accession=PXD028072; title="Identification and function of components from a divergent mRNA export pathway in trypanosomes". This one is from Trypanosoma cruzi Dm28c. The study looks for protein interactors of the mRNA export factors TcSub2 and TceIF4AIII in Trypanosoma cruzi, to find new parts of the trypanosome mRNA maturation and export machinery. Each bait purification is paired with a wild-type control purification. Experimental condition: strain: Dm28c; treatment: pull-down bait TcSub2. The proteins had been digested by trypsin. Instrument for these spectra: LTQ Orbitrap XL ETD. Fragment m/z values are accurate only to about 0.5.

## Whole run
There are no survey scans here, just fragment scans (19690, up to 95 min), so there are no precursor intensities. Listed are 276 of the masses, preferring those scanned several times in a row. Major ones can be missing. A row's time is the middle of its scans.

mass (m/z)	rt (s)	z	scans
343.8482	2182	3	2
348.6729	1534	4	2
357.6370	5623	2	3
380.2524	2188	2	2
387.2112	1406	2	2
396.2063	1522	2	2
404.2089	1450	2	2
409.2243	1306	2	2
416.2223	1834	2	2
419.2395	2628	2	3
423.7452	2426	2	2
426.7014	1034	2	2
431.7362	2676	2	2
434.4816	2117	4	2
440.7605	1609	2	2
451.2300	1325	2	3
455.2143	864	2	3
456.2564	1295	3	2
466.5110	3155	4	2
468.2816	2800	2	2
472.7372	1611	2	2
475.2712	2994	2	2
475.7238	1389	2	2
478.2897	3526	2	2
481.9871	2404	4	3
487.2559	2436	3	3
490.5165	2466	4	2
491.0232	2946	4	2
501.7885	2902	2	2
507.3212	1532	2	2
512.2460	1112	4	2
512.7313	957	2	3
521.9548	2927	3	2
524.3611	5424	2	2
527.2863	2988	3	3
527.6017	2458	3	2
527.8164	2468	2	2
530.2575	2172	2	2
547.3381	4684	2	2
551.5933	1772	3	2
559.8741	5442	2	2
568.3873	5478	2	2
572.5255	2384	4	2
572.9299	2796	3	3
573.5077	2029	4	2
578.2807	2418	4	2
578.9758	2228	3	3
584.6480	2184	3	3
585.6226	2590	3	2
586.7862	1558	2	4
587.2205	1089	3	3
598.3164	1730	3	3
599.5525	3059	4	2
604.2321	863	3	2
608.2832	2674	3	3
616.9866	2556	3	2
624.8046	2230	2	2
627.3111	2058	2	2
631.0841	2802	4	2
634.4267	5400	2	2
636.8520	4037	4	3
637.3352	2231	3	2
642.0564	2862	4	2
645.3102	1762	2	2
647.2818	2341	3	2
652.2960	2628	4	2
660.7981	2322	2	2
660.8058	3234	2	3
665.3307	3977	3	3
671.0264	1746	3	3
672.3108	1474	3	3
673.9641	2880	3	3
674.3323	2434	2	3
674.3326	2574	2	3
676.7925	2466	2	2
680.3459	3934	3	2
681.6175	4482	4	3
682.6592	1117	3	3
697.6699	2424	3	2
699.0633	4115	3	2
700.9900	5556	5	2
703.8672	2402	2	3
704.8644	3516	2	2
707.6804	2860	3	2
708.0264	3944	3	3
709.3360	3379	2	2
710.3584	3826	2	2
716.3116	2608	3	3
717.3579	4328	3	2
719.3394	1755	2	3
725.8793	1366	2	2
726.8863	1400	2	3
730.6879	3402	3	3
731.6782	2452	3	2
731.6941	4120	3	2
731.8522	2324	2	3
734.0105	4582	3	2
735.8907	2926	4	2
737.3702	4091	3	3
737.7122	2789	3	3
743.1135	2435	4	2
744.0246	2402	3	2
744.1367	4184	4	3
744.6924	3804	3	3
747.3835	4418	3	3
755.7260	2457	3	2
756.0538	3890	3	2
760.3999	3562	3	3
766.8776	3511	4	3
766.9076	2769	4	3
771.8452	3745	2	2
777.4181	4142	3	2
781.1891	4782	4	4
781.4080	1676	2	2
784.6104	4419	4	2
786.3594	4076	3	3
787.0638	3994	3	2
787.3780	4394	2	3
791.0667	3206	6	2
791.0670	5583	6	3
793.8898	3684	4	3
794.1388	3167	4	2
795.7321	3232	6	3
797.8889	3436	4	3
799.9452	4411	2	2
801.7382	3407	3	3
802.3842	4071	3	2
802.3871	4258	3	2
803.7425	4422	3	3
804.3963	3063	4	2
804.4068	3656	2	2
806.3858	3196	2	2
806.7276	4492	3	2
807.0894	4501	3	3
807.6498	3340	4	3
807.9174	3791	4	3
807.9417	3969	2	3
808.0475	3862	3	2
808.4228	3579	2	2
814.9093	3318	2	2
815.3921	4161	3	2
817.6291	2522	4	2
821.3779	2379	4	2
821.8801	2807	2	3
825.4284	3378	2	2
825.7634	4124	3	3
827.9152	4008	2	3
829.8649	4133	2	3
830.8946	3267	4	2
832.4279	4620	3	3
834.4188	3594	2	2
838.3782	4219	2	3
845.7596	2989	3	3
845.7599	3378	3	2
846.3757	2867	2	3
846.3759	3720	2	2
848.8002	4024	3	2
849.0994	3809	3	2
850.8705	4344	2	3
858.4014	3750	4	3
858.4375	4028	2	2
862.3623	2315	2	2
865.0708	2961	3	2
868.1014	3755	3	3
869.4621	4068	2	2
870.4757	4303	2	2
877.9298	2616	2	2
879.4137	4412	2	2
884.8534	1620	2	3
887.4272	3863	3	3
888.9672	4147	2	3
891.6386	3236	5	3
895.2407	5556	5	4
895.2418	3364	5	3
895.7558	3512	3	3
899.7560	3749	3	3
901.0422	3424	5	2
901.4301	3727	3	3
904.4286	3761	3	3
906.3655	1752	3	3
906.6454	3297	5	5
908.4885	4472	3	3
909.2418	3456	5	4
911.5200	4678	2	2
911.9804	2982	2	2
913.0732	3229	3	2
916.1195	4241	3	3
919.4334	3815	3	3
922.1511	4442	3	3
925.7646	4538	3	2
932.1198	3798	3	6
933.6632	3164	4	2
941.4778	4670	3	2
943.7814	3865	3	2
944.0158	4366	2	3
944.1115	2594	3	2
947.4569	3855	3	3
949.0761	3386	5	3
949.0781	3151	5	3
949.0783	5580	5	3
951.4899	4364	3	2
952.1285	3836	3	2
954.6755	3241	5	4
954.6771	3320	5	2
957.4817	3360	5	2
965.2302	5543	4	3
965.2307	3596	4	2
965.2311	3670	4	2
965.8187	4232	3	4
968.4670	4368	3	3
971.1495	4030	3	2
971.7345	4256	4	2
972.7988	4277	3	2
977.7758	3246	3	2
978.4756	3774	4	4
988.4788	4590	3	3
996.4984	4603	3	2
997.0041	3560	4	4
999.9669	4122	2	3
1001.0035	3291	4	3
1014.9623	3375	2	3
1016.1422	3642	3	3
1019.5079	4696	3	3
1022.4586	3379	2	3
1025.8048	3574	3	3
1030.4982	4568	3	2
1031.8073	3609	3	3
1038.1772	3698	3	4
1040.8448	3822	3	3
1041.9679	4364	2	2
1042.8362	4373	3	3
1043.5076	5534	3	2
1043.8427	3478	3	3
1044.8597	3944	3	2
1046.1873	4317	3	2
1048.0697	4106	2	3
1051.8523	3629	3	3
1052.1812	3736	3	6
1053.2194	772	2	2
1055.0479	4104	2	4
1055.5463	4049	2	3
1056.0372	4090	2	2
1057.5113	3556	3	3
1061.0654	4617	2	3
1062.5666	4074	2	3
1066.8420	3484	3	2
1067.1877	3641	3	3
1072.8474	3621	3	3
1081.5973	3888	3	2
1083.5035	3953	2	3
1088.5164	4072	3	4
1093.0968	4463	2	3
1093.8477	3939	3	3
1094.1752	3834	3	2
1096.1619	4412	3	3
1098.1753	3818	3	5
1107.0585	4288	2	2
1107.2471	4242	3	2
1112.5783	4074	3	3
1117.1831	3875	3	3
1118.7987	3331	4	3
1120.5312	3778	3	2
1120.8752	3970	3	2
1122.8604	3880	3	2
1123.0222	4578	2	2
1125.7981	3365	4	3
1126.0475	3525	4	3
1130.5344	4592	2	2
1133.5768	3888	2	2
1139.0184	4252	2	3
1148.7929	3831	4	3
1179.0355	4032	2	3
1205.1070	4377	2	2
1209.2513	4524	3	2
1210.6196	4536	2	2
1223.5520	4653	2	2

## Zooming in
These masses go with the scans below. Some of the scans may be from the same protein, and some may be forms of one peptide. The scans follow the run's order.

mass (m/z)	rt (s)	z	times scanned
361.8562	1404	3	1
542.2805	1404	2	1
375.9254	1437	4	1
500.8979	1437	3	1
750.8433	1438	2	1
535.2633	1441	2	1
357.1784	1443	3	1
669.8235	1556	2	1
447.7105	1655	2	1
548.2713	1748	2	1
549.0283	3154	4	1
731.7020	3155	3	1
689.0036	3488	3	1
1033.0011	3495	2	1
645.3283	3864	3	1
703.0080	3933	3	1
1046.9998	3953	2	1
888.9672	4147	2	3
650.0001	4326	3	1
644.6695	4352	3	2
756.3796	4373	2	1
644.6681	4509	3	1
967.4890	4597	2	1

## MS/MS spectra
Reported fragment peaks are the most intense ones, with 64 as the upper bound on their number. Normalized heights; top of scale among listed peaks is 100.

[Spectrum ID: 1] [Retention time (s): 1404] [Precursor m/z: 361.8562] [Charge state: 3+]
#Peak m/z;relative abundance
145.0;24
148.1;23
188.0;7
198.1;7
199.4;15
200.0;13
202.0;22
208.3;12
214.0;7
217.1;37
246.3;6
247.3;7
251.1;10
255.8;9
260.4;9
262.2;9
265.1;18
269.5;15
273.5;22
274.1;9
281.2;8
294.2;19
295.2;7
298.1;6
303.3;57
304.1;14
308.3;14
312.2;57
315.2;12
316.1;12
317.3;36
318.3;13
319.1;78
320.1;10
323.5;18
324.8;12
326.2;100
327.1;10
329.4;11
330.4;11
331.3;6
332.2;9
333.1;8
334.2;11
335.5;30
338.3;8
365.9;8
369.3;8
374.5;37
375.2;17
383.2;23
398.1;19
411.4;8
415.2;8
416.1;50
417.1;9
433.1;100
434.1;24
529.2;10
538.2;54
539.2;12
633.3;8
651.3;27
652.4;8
Peak assignments: 217.1 = y(4) 2+ | 251.1 = b(2) | 262.2 = y(2) | 269.5 = b(5) 2+ | 317.3 = b(6)-H2O 2+ | 319.1 = y(3) | 326.2 = b(6) 2+ | 338.3 = y(6) 2+ | 383.2 = b(7) 2+ | 415.2 = y(4)-H2O | 433.1 = y(4) | 434.1 = y(4) isotope | 538.2 = b(5) | 539.2 = b(5) isotope | 633.3 = b(6)-H2O | 651.3 = b(6) | 652.4 = b(6) isotope
Potential peptides:
- LHGTELNGSR 99%
From: Putative RNA-binding protein (C4B63_9g235, A0A2V2VVN6)

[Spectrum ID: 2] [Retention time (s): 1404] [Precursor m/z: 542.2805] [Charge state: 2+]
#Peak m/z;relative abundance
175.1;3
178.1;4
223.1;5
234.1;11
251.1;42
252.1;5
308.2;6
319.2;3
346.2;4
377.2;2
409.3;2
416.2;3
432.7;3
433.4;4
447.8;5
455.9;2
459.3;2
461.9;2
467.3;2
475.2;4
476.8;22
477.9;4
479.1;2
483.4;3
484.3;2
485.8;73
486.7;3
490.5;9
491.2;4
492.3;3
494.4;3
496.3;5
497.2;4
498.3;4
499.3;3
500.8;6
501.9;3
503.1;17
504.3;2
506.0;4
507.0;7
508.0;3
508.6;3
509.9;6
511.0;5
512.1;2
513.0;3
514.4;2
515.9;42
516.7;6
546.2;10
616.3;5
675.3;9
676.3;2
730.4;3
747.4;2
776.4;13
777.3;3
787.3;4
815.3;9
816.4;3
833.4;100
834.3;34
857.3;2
Peak assignments: 175.1 = y(1) | 223.1 = a(2) | 234.1 = b(2)-NH3 | 251.1 = b(2) | 308.2 = b(3) | 319.2 = y(3) | 409.3 = b(4) | 416.2 = y(4)-NH3 | 476.8 = y(9)-H2O 2+ | 485.8 = y(9) 2+ | 546.2 = y(5) | 675.3 = y(6) | 676.3 = y(6) isotope | 747.4 = b(7)-H2O | 776.4 = y(7) | 777.3 = y(7) isotope | 815.3 = y(8)-H2O | 833.4 = y(8) | 834.3 = y(8) isotope
Potential peptides:
- LHGTELNGSR 99%
From: Putative RNA-binding protein (C4B63_9g235, A0A2V2VVN6)

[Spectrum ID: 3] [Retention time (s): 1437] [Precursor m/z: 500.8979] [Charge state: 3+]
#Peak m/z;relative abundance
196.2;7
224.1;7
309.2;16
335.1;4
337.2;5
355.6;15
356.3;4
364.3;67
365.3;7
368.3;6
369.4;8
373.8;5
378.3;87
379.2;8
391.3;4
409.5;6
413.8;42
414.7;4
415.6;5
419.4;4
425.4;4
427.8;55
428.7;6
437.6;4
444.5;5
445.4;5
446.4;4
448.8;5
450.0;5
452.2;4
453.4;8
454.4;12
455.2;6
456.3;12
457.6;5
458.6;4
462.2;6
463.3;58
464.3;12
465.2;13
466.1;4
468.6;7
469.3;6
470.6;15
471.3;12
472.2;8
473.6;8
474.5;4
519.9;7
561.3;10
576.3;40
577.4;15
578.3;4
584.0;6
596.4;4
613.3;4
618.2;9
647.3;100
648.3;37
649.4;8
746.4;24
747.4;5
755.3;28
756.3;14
Peak assignments: 335.1 = y(2) | 373.8 = y(6) 2+ | 378.3 = b(6) 2+ | 427.8 = b(7) 2+ | 454.4 = b(8)-H2O 2+ | 463.3 = y(3) or b(8) 2+ | 470.6 = y(8) 2+ | 519.9 = b(9) 2+ | 561.3 = b(4) | 576.3 = y(4) | 577.4 = y(4) isotope | 618.2 = b(5) | 647.3 = y(5) | 648.3 = y(5) isotope | 746.4 = y(6) | 747.4 = y(6) isotope | 755.3 = b(6) | 756.3 = b(6) isotope
Potential peptides:
- C(+57.02)DREGHVALQC(+57.02)R 99%
From: Putative RNA-binding protein (C4B63_9g235, A0A2V2VVN6)

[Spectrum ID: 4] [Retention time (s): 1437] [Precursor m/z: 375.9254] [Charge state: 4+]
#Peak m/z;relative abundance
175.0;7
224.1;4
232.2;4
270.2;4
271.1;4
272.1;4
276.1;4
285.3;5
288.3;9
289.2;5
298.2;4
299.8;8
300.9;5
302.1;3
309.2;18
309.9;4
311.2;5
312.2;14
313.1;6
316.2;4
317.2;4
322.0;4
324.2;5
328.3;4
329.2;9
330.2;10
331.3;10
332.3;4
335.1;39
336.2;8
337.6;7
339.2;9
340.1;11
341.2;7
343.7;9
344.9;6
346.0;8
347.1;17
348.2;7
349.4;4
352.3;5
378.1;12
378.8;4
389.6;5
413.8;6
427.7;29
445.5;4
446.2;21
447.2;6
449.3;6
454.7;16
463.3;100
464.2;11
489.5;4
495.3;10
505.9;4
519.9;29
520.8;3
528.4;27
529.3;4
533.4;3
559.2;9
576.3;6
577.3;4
Same neutral mass as scan 3, in a different charge state and at about the same time. Shared peaks include that scan's b(6) 2+, b(7) 2+, b(9) 2+, y(2) and y(4).
Peak assignments: 175.0 = y(1) | 276.1 = b(2) | 335.1 = y(2) | 347.1 = b(9) 3+ | 378.1 = b(6) 2+ | 427.7 = b(7) 2+ | 446.2 = y(3)-NH3 | 447.2 = y(3)-NH3 isotope | 463.3 = y(3) or b(8) 2+ | 519.9 = b(9) 2+ | 576.3 = y(4)
Potential peptides:
- C(+57.02)DREGHVALQC(+57.02)R 99%
From: Putative RNA-binding protein (C4B63_9g235, A0A2V2VVN6)

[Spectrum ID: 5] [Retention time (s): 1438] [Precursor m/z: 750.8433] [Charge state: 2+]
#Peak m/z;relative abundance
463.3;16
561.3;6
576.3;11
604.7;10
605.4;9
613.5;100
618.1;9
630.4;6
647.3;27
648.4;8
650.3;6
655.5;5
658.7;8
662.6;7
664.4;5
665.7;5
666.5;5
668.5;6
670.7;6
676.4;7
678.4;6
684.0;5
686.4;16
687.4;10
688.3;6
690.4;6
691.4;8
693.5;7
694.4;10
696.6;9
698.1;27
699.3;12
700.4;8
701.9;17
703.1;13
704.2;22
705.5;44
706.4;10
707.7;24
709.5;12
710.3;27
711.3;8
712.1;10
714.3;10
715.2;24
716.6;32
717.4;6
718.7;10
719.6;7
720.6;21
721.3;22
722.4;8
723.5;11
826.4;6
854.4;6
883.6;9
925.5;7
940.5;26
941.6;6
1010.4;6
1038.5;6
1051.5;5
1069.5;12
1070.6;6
The same neutral mass as scan 3, in a different charge state and at about the same time. Shared peaks include that scan's b(4), b(5), y(4) and y(5).
Peak assignments: 463.3 = y(3) | 561.3 = b(4) | 576.3 = y(4) | 613.5 = y(10) 2+ | 618.1 = b(5) | 630.4 = y(5)-NH3 | 647.3 = y(5) | 648.4 = y(5) isotope | 826.4 = a(7) | 854.4 = b(7) | 883.6 = y(7) | 925.5 = b(8) | 940.5 = y(8) | 941.6 = y(8) isotope | 1038.5 = b(9) | 1051.5 = y(9)-H2O | 1069.5 = y(9) | 1070.6 = y(9) isotope
Potential peptides:
- C(+57.02)DREGHVALQC(+57.02)R 99%
From: Putative RNA-binding protein (C4B63_9g235, A0A2V2VVN6)

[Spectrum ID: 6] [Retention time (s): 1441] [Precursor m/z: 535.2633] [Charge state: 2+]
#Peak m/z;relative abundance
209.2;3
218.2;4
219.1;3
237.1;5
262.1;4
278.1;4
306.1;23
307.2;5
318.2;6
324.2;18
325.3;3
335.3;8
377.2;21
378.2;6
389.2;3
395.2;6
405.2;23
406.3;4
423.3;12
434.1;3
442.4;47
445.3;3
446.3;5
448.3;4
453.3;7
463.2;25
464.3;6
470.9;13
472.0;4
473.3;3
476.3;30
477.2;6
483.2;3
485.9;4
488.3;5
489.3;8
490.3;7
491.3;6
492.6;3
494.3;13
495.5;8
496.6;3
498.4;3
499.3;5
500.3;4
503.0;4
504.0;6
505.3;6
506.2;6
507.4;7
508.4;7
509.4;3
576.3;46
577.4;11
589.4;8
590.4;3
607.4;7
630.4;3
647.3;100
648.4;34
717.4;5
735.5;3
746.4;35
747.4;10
Compared with scan 3, this peptide measures about 431.16 Da lighter. The peaks in common include that scan's y(2), y(4), y(5), y(6) and y(8) 2+. Shifted by that mass: that scan's b(6) to 324.2 (b(3) here).
Peak assignments: 306.1 = b(3)-H2O | 324.2 = b(3) | 335.3 = y(2) | 405.2 = b(4)-H2O | 406.3 = b(4)-H2O isotope | 423.3 = b(4) | 442.4 = y(7) 2+ | 463.2 = y(3) | 464.3 = y(3) isotope | 470.9 = y(8) 2+ | 476.3 = b(5)-H2O | 477.2 = b(5)-H2O isotope | 494.3 = b(5) | 576.3 = y(4) | 577.4 = y(4) isotope | 589.4 = b(6)-H2O | 590.4 = b(6)-H2O isotope | 607.4 = b(6) | 647.3 = y(5) | 648.4 = y(5) isotope | 717.4 = b(7)-H2O | 735.5 = b(7) | 746.4 = y(6) | 747.4 = y(6) isotope
Potential peptides:
- EGHVALQC(+57.02)R 99%
From: Putative RNA-binding protein (C4B63_9g235, A0A2V2VVN6)

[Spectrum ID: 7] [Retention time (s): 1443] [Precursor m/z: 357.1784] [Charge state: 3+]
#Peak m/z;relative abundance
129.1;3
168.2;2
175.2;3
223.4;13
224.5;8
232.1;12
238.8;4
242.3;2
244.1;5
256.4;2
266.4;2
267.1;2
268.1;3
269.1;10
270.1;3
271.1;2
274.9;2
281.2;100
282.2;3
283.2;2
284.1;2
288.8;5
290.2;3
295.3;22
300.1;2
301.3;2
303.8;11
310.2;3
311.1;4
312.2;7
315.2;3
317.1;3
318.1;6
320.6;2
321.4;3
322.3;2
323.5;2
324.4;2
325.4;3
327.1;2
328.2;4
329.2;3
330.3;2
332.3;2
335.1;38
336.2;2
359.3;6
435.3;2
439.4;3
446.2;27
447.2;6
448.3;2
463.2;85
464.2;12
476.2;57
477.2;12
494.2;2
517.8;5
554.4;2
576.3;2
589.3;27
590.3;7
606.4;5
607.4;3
The same neutral mass as scan 6, at another charge and at about the same time. Shared peaks include scan 6's b(5), y(2), y(3) and y(4).
Peak assignments: 175.2 = y(1) | 232.1 = y(3) 2+ | 295.3 = b(6)-H2O 2+ or y(7) 3+ | 335.1 = y(2) | 446.2 = y(3)-NH3 | 447.2 = y(3)-NH3 isotope | 463.2 = y(3) | 464.2 = y(3) isotope | 476.2 = b(5)-H2O | 477.2 = b(5)-H2O isotope | 494.2 = b(5) | 576.3 = y(4) | 589.3 = b(6)-H2O | 590.3 = b(6)-H2O isotope
Potential peptides:
- EGHVALQC(+57.02)R 95%
From: Putative RNA-binding protein (C4B63_9g235, A0A2V2VVN6)

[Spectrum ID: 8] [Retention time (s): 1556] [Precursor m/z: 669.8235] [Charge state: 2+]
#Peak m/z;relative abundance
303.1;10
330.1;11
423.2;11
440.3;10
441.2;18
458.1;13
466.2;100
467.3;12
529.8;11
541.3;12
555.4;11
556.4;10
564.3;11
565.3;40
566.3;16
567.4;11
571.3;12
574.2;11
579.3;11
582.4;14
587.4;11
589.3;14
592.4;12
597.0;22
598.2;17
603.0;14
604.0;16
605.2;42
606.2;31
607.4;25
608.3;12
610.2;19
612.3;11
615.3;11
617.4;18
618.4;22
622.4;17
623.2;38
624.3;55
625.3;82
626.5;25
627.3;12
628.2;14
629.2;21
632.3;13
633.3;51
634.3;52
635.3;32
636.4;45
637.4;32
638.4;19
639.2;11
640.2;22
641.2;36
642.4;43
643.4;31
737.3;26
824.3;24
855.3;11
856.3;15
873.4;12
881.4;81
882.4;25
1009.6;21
Peak assignments: 303.1 = y(2) | 330.1 = b(4) | 441.2 = b(5)-NH3 or y(8) 2+ | 458.1 = b(5) | 466.2 = y(3) | 467.3 = y(3) isotope | 565.3 = y(4) | 566.3 = y(4) isotope | 634.3 = y(12) 2+ | 636.4 = y(5) | 737.3 = y(6) | 824.3 = y(7) | 855.3 = b(10)-H2O | 856.3 = b(10)-NH3 | 873.4 = b(10) | 881.4 = y(8) | 882.4 = y(8) isotope | 1009.6 = y(9)
Potential peptides:
- AGNSQGSTAVYQR 99%
From: Survival motor neuron Tudor domain-containing protein (C4B63_148g29, A0A2V2UNS7)

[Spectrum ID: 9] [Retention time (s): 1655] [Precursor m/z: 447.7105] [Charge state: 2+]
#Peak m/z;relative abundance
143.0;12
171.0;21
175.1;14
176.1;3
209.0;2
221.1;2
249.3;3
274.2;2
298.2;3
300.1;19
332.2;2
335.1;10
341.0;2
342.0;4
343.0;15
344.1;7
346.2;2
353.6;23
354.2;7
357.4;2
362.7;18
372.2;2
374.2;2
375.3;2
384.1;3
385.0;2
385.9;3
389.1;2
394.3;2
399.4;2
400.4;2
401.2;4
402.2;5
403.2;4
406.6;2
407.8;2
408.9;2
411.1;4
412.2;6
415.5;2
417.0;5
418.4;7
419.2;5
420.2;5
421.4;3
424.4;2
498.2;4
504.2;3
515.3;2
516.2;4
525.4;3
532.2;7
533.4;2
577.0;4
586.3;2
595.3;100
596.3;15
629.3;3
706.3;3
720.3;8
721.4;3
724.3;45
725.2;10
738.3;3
Peak assignments: 143.0 = a(2) | 171.0 = b(2) | 175.1 = y(1) | 300.1 = b(3) | 335.1 = y(2) | 362.7 = y(5) 2+ | 498.2 = y(3) | 595.3 = y(4) | 596.3 = y(4) isotope | 706.3 = y(5)-H2O | 720.3 = b(6) | 721.4 = b(6) isotope | 724.3 = y(5) | 725.2 = y(5) isotope
Potential peptides:
- AVEPYC(+57.02)R 99%
From: Putative RNA-binding protein (C4B63_9g235, A0A2V2VVN6)

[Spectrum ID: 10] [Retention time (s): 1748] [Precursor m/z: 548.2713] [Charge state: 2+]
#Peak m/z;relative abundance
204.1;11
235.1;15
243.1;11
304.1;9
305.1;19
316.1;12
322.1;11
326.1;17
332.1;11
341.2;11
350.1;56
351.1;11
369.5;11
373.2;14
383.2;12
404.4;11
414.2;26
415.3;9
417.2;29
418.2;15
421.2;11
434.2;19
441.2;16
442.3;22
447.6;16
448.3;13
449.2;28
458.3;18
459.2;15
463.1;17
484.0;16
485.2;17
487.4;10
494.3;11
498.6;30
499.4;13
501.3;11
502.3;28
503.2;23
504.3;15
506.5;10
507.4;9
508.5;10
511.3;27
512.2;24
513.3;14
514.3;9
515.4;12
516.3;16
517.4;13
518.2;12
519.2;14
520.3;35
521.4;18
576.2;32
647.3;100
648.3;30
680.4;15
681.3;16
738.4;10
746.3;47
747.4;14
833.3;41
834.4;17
Against scan 7, this peptide measures about 26.01 Da heavier. Recurring here: scan 7's y(3) and y(4). Moved by the same mass: that scan's b(5) to 520.3.
Peak assignments: 322.1 = a(3) | 332.1 = b(3)-H2O | 350.1 = b(3) | 351.1 = b(3) isotope | 442.3 = y(7) 2+ | 449.2 = b(4) | 463.1 = y(3) | 520.3 = b(5) | 576.2 = y(4) | 647.3 = y(5) | 648.3 = y(5) isotope | 746.3 = y(6) | 747.4 = y(6) isotope
Potential peptides:
- (+26.02)-EGHVALQC(+57.02)R 80%
- something else 20%
From: Putative RNA-binding protein (C4B63_9g235, A0A2V2VVN6), if the peptide is right

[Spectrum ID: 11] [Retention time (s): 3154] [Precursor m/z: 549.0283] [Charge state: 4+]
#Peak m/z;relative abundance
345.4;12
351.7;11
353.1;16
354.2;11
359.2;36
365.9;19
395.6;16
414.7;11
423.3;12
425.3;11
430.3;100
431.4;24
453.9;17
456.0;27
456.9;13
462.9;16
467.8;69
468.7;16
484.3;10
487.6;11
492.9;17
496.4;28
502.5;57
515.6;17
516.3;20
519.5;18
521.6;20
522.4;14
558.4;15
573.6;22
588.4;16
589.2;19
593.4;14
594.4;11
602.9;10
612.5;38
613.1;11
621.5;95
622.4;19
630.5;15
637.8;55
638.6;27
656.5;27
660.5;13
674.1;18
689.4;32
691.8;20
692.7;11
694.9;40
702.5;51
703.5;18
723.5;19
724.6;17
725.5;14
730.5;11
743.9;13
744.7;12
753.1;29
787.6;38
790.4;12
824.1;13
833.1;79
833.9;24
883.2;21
Peak assignments: 359.2 = y(3) | 365.9 = b(6) 2+ | 430.3 = y(4) | 431.4 = y(4) isotope | 467.8 = b(8) 2+ | 484.3 = b(4) | 502.5 = b(13) 3+ | 612.5 = b(16) 3+ | 630.5 = y(11) 2+ | 637.8 = b(11) 2+ | 689.4 = y(6) | 702.5 = b(12) 2+ | 730.5 = b(6) | 753.1 = b(13) 2+ | 787.6 = b(7) | 790.4 = y(7) | 833.1 = b(14) 2+
Potential peptides:
- KHFAFVGFPNEETC(+57.02)VAALR 99%
From: Putative RNA-binding protein (C4B63_9g235, A0A2V2VVN6)

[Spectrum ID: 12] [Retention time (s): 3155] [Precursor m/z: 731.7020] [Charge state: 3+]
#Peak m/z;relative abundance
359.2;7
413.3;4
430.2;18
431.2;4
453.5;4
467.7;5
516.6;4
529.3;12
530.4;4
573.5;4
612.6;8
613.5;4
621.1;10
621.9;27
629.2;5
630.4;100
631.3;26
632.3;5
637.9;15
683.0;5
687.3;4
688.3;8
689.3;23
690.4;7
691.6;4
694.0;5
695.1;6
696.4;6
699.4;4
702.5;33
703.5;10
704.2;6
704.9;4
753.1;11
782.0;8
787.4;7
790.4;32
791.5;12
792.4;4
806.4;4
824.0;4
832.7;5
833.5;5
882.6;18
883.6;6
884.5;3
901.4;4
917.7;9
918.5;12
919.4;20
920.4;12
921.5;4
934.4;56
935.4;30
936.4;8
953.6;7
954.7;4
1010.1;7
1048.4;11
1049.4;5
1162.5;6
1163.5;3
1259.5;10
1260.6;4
Same neutral mass as scan 11, in a different charge state and at about the same time. The peaks in common include that scan's b(11) 2+, b(12) 2+, b(13) 2+, y(3), y(4), y(6), y(7) and y(11) 2+.
Peak assignments: 359.2 = y(3) | 430.2 = y(4) | 431.2 = y(4) isotope | 467.7 = b(8) 2+ | 529.3 = y(5) | 530.4 = y(5) isotope | 630.4 = y(11) 2+ | 637.9 = b(11) 2+ | 689.3 = y(6) | 690.4 = y(6) isotope | 702.5 = b(12) 2+ | 753.1 = b(13) 2+ | 782.0 = y(14) 2+ | 787.4 = b(7) | 790.4 = y(7) | 791.5 = y(7) isotope | 882.6 = b(15) 2+ | 901.4 = y(8)-H2O | 917.7 = b(16) 2+ | 919.4 = y(8) | 920.4 = y(8) isotope | 934.4 = b(8) | 935.4 = b(8) isotope | 953.6 = b(17) 2+ | 1010.1 = b(18) 2+ | 1048.4 = y(9) | 1049.4 = y(9) isotope | 1162.5 = y(10) | 1163.5 = y(10) isotope | 1259.5 = y(11) | 1260.6 = y(11) isotope
Potential peptides:
- KHFAFVGFPNEETC(+57.02)VAALR 99%
From: Putative RNA-binding protein (C4B63_9g235, A0A2V2VVN6)

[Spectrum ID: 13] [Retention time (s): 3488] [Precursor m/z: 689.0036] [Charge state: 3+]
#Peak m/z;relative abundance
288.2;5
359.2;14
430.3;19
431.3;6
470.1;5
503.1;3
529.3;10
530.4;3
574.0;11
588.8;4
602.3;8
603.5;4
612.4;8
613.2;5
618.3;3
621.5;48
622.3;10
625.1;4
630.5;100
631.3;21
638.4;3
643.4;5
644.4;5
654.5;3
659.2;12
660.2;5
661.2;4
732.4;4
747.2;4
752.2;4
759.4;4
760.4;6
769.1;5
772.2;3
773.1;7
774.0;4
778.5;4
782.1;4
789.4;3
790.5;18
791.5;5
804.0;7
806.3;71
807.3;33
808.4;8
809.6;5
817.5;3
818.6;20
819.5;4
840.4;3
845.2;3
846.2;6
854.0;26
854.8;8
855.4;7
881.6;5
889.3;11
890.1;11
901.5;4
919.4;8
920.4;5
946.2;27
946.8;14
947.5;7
Compared with scan 11, this peptide measures about 128.10 Da lighter. Shared peaks include scan 11's y(3), y(4), y(7) and y(11) 2+. Shifted by that mass, divided by the ion's charge: that scan's b(6) to 602.3 (b(5) here), b(7) to 659.2 (b(6) here), b(11) 2+ to 574.0 (b(10) 2+ here).
Peak assignments: 288.2 = y(2) | 359.2 = y(3) | 430.3 = y(4) | 431.3 = y(4) isotope | 503.1 = b(4) | 529.3 = y(5) | 530.4 = y(5) isotope | 574.0 = b(10) 2+ | 602.3 = b(5) | 621.5 = y(11)-H2O 2+ | 630.5 = y(11) 2+ | 659.2 = b(6) | 660.2 = b(6) isotope | 732.4 = y(13) 2+ | 790.5 = y(7) | 791.5 = y(7) isotope | 806.3 = b(7) | 807.3 = b(7) isotope | 818.6 = b(14) 2+ | 854.0 = b(15) 2+ | 855.4 = y(15) 2+ | 889.3 = b(16) 2+ | 919.4 = y(8) | 920.4 = y(8) isotope | 946.2 = b(17) 2+
Potential peptides:
- HFAFVGFPNEETC(+57.02)VAALR 99%
From: Putative RNA-binding protein (C4B63_9g235, A0A2V2VVN6)

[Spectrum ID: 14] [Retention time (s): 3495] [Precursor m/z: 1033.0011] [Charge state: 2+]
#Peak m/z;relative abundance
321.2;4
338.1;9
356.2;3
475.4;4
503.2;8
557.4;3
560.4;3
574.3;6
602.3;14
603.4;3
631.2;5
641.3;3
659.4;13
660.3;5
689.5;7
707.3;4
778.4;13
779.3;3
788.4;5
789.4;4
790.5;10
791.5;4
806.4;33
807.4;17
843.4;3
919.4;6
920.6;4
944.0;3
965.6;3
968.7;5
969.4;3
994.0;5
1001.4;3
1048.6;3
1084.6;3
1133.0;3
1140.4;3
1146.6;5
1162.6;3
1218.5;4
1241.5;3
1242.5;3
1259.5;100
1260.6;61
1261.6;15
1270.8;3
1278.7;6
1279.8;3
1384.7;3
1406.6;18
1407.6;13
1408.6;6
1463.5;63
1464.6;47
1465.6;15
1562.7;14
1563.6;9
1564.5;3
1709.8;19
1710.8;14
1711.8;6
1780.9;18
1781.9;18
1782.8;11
The same neutral mass as scan 13, in a different charge state and at about the same time. Recurring here: scan 13's b(4), b(5), b(6), b(7), y(7) and y(8).
Peak assignments: 338.1 = b(3)-H2O | 356.2 = b(3) | 475.4 = a(4) | 503.2 = b(4) | 574.3 = a(5) | 602.3 = b(5) | 603.4 = b(5) isotope | 641.3 = b(6)-H2O | 659.4 = b(6) | 660.3 = b(6) isotope | 778.4 = a(7) | 788.4 = b(7)-H2O | 790.5 = y(7) | 791.5 = y(7) isotope | 806.4 = b(7) | 807.4 = b(7) isotope | 919.4 = y(8) | 1048.6 = y(9) | 1146.6 = b(10) | 1162.6 = y(10) | 1241.5 = y(11)-H2O | 1259.5 = y(11) | 1260.6 = y(11) isotope | 1406.6 = y(12) | 1407.6 = y(12) isotope | 1463.5 = y(13) | 1464.6 = y(13) isotope | 1562.7 = y(14) | 1563.6 = y(14) isotope | 1709.8 = y(15) | 1710.8 = y(15) isotope | 1780.9 = y(16) | 1781.9 = y(16) isotope
Potential peptides:
- HFAFVGFPNEETC(+57.02)VAALR 99%
From: Putative RNA-binding protein (C4B63_9g235, A0A2V2VVN6)

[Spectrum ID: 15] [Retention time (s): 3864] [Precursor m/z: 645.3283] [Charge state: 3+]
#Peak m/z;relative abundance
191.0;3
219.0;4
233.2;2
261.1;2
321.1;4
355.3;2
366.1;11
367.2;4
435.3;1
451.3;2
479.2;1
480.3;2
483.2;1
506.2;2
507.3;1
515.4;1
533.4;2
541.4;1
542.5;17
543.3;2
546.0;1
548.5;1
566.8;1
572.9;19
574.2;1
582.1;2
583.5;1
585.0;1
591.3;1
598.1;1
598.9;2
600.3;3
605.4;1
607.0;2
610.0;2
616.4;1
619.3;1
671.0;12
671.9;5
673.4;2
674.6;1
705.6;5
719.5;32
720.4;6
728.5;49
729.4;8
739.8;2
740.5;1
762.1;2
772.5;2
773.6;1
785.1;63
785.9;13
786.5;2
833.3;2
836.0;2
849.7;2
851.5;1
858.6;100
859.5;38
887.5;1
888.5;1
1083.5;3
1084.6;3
Peak assignments: 191.0 = a(2) | 219.0 = b(2) | 366.1 = b(3) | 367.2 = b(3) isotope | 451.3 = a(4) | 533.4 = y(9)-H2O 2+ | 542.5 = y(9) 2+ | 572.9 = b(11)-H2O 2+ or y(15) 3+ | 607.0 = y(10) 2+ | 671.0 = y(12) 2+ | 673.4 = y(5) | 719.5 = y(13)-H2O 2+ | 728.5 = y(13) 2+ | 772.5 = y(6) | 785.1 = y(14) 2+ | 858.6 = y(15) 2+ | 1083.5 = y(9)
Potential peptides:
- AFFLS(+27.99)AGEPVDVFIHEK 85%
- something else 15%
From: Putative RNA-binding protein (C4B63_9g235, A0A2V2VVN6)

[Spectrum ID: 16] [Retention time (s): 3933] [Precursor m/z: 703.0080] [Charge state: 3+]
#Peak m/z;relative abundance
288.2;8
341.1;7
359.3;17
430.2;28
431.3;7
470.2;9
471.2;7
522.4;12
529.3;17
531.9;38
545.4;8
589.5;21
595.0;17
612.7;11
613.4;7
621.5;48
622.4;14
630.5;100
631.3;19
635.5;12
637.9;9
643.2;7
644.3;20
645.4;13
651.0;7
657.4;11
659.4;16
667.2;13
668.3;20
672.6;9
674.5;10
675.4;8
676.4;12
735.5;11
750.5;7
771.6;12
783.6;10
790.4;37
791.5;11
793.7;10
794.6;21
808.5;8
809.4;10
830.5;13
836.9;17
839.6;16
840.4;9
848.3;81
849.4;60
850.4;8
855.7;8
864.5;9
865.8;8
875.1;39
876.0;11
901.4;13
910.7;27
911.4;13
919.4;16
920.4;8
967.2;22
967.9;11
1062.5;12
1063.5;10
Against scan 13, the neutral mass is about 42.01 Da heavier. The peaks in common include scan 13's y(2), y(3), y(4), y(5), y(7), y(8), y(11) 2+ and y(15) 2+. Moved by the same mass, divided by the ion's charge: scan 13's b(5) to 644.3, b(7) to 848.3, b(10) 2+ to 595.0, b(14) 2+ to 839.6, b(15) 2+ to 875.1.
Peak assignments: 288.2 = y(2) | 359.3 = y(3) | 430.2 = y(4) | 431.3 = y(4) isotope | 529.3 = y(5) | 595.0 = b(10) 2+ | 621.5 = y(11)-H2O 2+ | 630.5 = y(11) 2+ | 644.3 = b(5) | 659.4 = b(11) 2+ | 790.4 = y(7) | 791.5 = y(7) isotope | 839.6 = b(14) 2+ | 848.3 = b(7) | 855.7 = y(15) 2+ | 875.1 = b(15) 2+ | 901.4 = y(8)-H2O or b(16)-H2O 2+ | 910.7 = b(16) 2+ | 919.4 = y(8) | 920.4 = y(8) isotope | 967.2 = b(17) 2+
Potential peptides:
- (+42.01)-HFAFVGFPNEETC(+57.02)VAALR 85%
- something else 15%
From: Putative RNA-binding protein (C4B63_9g235, A0A2V2VVN6)

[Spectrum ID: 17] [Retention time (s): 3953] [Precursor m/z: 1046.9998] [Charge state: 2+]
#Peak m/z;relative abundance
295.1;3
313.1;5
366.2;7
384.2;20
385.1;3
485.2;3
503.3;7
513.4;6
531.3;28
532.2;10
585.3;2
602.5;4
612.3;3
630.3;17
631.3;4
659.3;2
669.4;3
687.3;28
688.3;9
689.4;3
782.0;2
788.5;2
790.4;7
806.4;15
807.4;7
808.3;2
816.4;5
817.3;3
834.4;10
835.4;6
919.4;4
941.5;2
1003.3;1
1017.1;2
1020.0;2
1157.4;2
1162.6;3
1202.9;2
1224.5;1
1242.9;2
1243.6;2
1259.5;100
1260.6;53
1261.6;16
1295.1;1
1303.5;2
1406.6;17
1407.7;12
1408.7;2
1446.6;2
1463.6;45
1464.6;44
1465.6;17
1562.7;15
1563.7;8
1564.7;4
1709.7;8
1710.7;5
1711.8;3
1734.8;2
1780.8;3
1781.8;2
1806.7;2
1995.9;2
Compared with scan 13, the neutral mass is about 28.00 Da heavier. The peaks in common include scan 13's y(7) and y(8). Shifted by that mass: that scan's b(4) to 531.3, b(5) to 630.3, b(6) to 687.3, b(7) to 834.4.
Peak assignments: 295.1 = b(2)-H2O | 313.1 = b(2) | 366.2 = b(3)-H2O | 384.2 = b(3) | 385.1 = b(3) isotope | 503.3 = a(4) | 513.4 = b(4)-H2O | 531.3 = b(4) | 532.2 = b(4) isotope | 612.3 = b(5)-H2O | 630.3 = b(5) | 631.3 = b(5) isotope | 659.3 = a(6) | 669.4 = b(6)-H2O | 687.3 = b(6) | 688.3 = b(6) isotope | 790.4 = y(7) | 806.4 = a(7) | 816.4 = b(7)-H2O | 834.4 = b(7) | 835.4 = b(7) isotope | 919.4 = y(8) | 1162.6 = y(10) | 1259.5 = y(11) | 1260.6 = y(11) isotope | 1303.5 = b(11) | 1406.6 = y(12) | 1407.7 = y(12) isotope | 1446.6 = y(13)-NH3 | 1463.6 = y(13) | 1464.6 = y(13) isotope | 1562.7 = y(14) | 1563.7 = y(14) isotope | 1709.7 = y(15) | 1710.7 = y(15) isotope | 1734.8 = b(15) | 1780.8 = y(16) | 1781.8 = y(16) isotope
Potential peptides:
- (+27.99)-HFAFVGFPNEETC(+57.02)VAALR 85%
- something else 15%
From: Putative RNA-binding protein (C4B63_9g235, A0A2V2VVN6)

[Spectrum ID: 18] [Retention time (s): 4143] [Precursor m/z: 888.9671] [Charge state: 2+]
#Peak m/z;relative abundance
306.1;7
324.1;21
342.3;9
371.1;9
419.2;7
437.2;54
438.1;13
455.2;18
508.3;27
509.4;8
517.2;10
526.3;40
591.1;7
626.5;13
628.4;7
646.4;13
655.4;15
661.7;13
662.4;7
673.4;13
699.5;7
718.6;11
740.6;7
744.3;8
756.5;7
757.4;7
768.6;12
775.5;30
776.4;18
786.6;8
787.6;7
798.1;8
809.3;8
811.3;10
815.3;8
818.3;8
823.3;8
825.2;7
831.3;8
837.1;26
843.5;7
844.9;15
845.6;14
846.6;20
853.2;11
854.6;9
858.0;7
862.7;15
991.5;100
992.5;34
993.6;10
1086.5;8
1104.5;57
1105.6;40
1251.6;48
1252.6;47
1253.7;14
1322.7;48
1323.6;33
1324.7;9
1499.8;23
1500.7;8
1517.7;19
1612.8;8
Peak assignments: -
Potential peptides: unknown

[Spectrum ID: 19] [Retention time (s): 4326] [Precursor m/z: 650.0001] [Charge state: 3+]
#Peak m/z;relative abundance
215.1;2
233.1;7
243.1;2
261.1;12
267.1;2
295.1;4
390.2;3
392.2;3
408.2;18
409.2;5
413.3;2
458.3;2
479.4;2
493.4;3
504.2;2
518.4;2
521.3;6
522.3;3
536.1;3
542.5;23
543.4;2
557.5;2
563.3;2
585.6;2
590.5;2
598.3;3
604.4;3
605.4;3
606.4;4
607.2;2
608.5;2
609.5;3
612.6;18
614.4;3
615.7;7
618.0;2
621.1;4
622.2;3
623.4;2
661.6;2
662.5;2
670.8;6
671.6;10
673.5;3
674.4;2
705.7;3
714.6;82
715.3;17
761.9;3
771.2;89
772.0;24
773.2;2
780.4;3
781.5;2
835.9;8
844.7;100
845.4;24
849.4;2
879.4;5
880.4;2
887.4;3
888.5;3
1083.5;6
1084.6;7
Relative to scan 15, this peptide measures about 14.02 Da heavier. The peaks in common include scan 15's y(9), y(9) 2+ and y(12) 2+.
Peak assignments: 233.1 = a(2) | 243.1 = b(2)-H2O | 261.1 = b(2) | 390.2 = b(3)-H2O | 408.2 = b(3) | 409.2 = b(3) isotope | 413.3 = y(3) | 521.3 = b(4) | 542.5 = y(9) 2+ | 612.6 = y(16) 3+ | 670.8 = y(12) 2+ | 714.6 = y(13) 2+ | 771.2 = y(14) 2+ | 844.7 = y(15) 2+ | 887.4 = y(7) | 1083.5 = y(9)
Potential peptides:
- (+42.01)-AFFLSAGEPVDVFIHEK 80%
- something else 20%
From: Putative RNA-binding protein (C4B63_9g235, A0A2V2VVN6), if the peptide is right

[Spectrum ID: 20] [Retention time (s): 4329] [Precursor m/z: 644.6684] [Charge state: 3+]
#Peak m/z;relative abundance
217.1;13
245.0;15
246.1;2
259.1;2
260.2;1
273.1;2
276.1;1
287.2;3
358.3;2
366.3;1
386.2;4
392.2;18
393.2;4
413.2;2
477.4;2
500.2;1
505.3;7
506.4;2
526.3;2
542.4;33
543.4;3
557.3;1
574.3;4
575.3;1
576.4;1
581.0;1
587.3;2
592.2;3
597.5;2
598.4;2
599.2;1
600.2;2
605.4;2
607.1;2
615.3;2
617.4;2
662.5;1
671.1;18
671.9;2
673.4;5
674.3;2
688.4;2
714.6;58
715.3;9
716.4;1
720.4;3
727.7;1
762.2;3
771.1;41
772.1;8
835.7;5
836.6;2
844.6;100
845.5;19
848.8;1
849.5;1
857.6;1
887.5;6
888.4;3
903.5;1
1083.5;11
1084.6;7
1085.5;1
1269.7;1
Against scan 15, this peptide measures about 1.98 Da lighter. Recurring here: scan 15's y(5), y(9), y(9) 2+ and y(12) 2+.
Peak assignments: 217.1 = a(2) | 245.0 = b(2) | 259.1 = y(2)-NH3 | 392.2 = b(3) | 393.2 = b(3) isotope | 413.2 = y(3) | 505.3 = b(4) | 506.4 = b(4) isotope | 526.3 = y(4) | 542.4 = y(9) 2+ | 574.3 = b(5)-H2O | 575.3 = b(5)-H2O isotope | 592.2 = b(5) | 671.1 = y(12) 2+ | 673.4 = y(5) | 674.3 = y(5) isotope | 714.6 = y(13) 2+ | 720.4 = b(7) | 771.1 = y(14) 2+ | 844.6 = y(15) 2+ | 887.5 = y(7) | 888.4 = y(7) isotope | 1083.5 = y(9) | 1084.6 = y(9) isotope
Potential peptides:
- (+26.02)-AFFLSAGEPVDVFIHEK 85%
- something else 15%
From: Putative RNA-binding protein (C4B63_9g235, A0A2V2VVN6)

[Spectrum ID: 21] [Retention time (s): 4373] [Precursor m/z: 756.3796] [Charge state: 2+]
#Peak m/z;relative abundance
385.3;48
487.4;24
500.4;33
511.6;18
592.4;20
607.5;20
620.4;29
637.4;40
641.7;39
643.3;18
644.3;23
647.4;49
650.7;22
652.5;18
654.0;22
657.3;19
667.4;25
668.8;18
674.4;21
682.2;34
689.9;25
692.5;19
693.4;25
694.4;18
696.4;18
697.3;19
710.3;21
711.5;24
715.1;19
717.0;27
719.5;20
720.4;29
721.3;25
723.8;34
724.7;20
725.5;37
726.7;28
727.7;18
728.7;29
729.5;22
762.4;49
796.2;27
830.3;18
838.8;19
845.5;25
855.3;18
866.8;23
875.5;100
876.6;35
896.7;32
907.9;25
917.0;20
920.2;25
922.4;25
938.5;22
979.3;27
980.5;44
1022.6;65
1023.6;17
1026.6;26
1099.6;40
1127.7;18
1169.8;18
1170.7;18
Peak assignments: 385.3 = y(3) | 500.4 = y(4) | 620.4 = b(5)-NH3 | 637.4 = b(5) | 647.4 = y(5) | 762.4 = y(6) | 875.5 = y(7) | 876.6 = y(7) isotope | 1022.6 = y(8) | 1023.6 = y(8) isotope | 1127.7 = b(9) | 1169.8 = y(9)
Potential peptides:
- VNEFFIDFDPLR 99%
From: EF-hand domain-containing protein (TCDM_00671, V5DT33)

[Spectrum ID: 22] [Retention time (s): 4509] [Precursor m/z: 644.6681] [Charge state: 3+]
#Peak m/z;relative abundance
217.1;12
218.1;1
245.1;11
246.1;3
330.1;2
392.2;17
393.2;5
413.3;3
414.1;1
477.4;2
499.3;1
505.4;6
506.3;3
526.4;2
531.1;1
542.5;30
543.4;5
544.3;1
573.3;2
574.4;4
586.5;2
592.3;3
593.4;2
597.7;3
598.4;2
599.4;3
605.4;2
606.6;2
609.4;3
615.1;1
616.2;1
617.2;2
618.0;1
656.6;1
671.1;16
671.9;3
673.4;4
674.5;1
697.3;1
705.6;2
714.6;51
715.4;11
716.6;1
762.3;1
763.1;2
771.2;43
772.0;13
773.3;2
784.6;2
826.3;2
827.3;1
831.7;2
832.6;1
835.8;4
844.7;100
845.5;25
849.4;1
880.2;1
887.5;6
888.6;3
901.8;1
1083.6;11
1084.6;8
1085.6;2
Same precursor as scan 20, but 3 min later. Recurring here: that scan's y(5), y(7), y(9), y(9) 2+, y(12) 2+, y(13) 2+, y(14) 2+ and y(15) 2+.
Peak assignments: 217.1 = a(2) | 245.1 = b(2) | 392.2 = b(3) | 393.2 = b(3) isotope | 413.3 = y(3) | 505.4 = b(4) | 526.4 = y(4) | 542.5 = y(9) 2+ | 574.4 = b(5)-H2O | 592.3 = b(5) | 593.4 = b(5) isotope | 671.1 = y(12) 2+ | 673.4 = y(5) | 674.5 = y(5) isotope | 714.6 = y(13) 2+ | 771.2 = y(14) 2+ | 844.7 = y(15) 2+ | 849.4 = b(8) | 887.5 = y(7) | 888.6 = y(7) isotope | 1083.6 = y(9) | 1084.6 = y(9) isotope
Potential peptides:
- (+26.02)-AFFLSAGEPVDVFIHEK 85%
- something else 15%
From: Putative RNA-binding protein (C4B63_9g235, A0A2V2VVN6)

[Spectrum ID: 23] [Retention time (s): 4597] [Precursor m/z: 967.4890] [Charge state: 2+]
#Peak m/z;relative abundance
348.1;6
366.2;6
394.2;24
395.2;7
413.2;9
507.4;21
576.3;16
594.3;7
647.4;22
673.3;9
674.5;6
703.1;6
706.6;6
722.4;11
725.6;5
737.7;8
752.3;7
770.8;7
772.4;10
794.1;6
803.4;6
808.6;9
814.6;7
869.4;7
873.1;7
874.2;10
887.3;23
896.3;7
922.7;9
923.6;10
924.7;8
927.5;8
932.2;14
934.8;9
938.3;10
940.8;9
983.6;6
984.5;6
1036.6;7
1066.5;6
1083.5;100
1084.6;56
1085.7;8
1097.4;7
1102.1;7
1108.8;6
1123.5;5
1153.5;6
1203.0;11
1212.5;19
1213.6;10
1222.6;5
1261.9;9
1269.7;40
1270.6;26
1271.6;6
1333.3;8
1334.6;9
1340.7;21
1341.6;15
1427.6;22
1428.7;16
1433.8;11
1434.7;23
The same neutral mass as scan 15, at another charge, but 12 min later. A modification may sit on another residue here, which would move the fragments between the two sites. Shared peaks include scan 15's y(5), y(6) and y(9).
Peak assignments: 366.2 = a(3) | 394.2 = b(3) | 413.2 = y(3) | 507.4 = b(4) | 576.3 = b(5)-H2O | 594.3 = b(5) | 647.4 = b(6)-H2O | 673.3 = y(5) | 722.4 = b(7) | 770.8 = y(14) 2+ | 772.4 = y(6) | 869.4 = y(7)-H2O | 887.3 = y(7) | 1066.5 = y(9)-NH3 | 1083.5 = y(9) | 1084.6 = y(9) isotope | 1212.5 = y(10) | 1213.6 = y(10) isotope | 1269.7 = y(11) | 1270.6 = y(11) isotope | 1340.7 = y(12) | 1341.6 = y(12) isotope | 1427.6 = y(13) | 1428.7 = y(13) isotope
Potential peptides:
- (+27.99)-AFFLSAGEPVDVFIHEK 75%
- something else 25%
From: Putative RNA-binding protein (C4B63_9g235, A0A2V2VVN6), if the peptide is right

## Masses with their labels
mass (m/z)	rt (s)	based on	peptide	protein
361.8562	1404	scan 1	LHGTELNGSR	Putative RNA-binding protein (A0A2V2VVN6)
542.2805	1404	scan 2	LHGTELNGSR	Putative RNA-binding protein (A0A2V2VVN6)
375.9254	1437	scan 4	C(+57.02)DREGHVALQC(+57.02)R	Putative RNA-binding protein (A0A2V2VVN6)
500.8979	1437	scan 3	C(+57.02)DREGHVALQC(+57.02)R	Putative RNA-binding protein (A0A2V2VVN6)
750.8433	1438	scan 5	C(+57.02)DREGHVALQC(+57.02)R	Putative RNA-binding protein (A0A2V2VVN6)
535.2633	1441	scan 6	EGHVALQC(+57.02)R	Putative RNA-binding protein (A0A2V2VVN6)
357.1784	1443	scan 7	EGHVALQC(+57.02)R	Putative RNA-binding protein (A0A2V2VVN6)
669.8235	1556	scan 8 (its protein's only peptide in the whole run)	AGNSQGSTAVYQR	Survival motor neuron Tudor domain-containing protein (A0A2V2UNS7) (rests on one peptide)
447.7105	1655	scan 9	AVEPYC(+57.02)R	Putative RNA-binding protein (A0A2V2VVN6)
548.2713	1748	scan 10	(+26.02)-EGHVALQC(+57.02)R (uncertain)	Putative RNA-binding protein (A0A2V2VVN6), if the peptide is right
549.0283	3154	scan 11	KHFAFVGFPNEETC(+57.02)VAALR	Putative RNA-binding protein (A0A2V2VVN6)
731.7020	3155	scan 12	KHFAFVGFPNEETC(+57.02)VAALR	Putative RNA-binding protein (A0A2V2VVN6)
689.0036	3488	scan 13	HFAFVGFPNEETC(+57.02)VAALR	Putative RNA-binding protein (A0A2V2VVN6)
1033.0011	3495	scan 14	HFAFVGFPNEETC(+57.02)VAALR	Putative RNA-binding protein (A0A2V2VVN6)
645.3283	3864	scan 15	AFFLS(+27.99)AGEPVDVFIHEK	Putative RNA-binding protein (A0A2V2VVN6)
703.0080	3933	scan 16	(+42.01)-HFAFVGFPNEETC(+57.02)VAALR	Putative RNA-binding protein (A0A2V2VVN6)
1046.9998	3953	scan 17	(+27.99)-HFAFVGFPNEETC(+57.02)VAALR	Putative RNA-binding protein (A0A2V2VVN6)
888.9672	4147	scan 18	unknown	-
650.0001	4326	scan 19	(+42.01)-AFFLSAGEPVDVFIHEK (uncertain)	Putative RNA-binding protein (A0A2V2VVN6), if the peptide is right
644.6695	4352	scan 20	(+26.02)-AFFLSAGEPVDVFIHEK	Putative RNA-binding protein (A0A2V2VVN6)
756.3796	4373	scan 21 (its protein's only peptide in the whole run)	VNEFFIDFDPLR	EF-hand domain-containing protein (V5DT33) (rests on one peptide)
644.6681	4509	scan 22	(+26.02)-AFFLSAGEPVDVFIHEK	Putative RNA-binding protein (A0A2V2VVN6)
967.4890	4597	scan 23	(+27.99)-AFFLSAGEPVDVFIHEK (uncertain)	Putative RNA-binding protein (A0A2V2VVN6), if the peptide is right

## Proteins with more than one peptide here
- Scans 1, 2, 3, 4, 5, 6, 7, 9, 11, 12, 13, 14, 15, 16, 17, 20 and 22: 7 peptides of Putative RNA-binding protein (C4B63_9g235, A0A2V2VVN6). These scans cover residues 217-262 and 276-294 of its 417 residues. Scans 10, 19 and 23 may belong here too.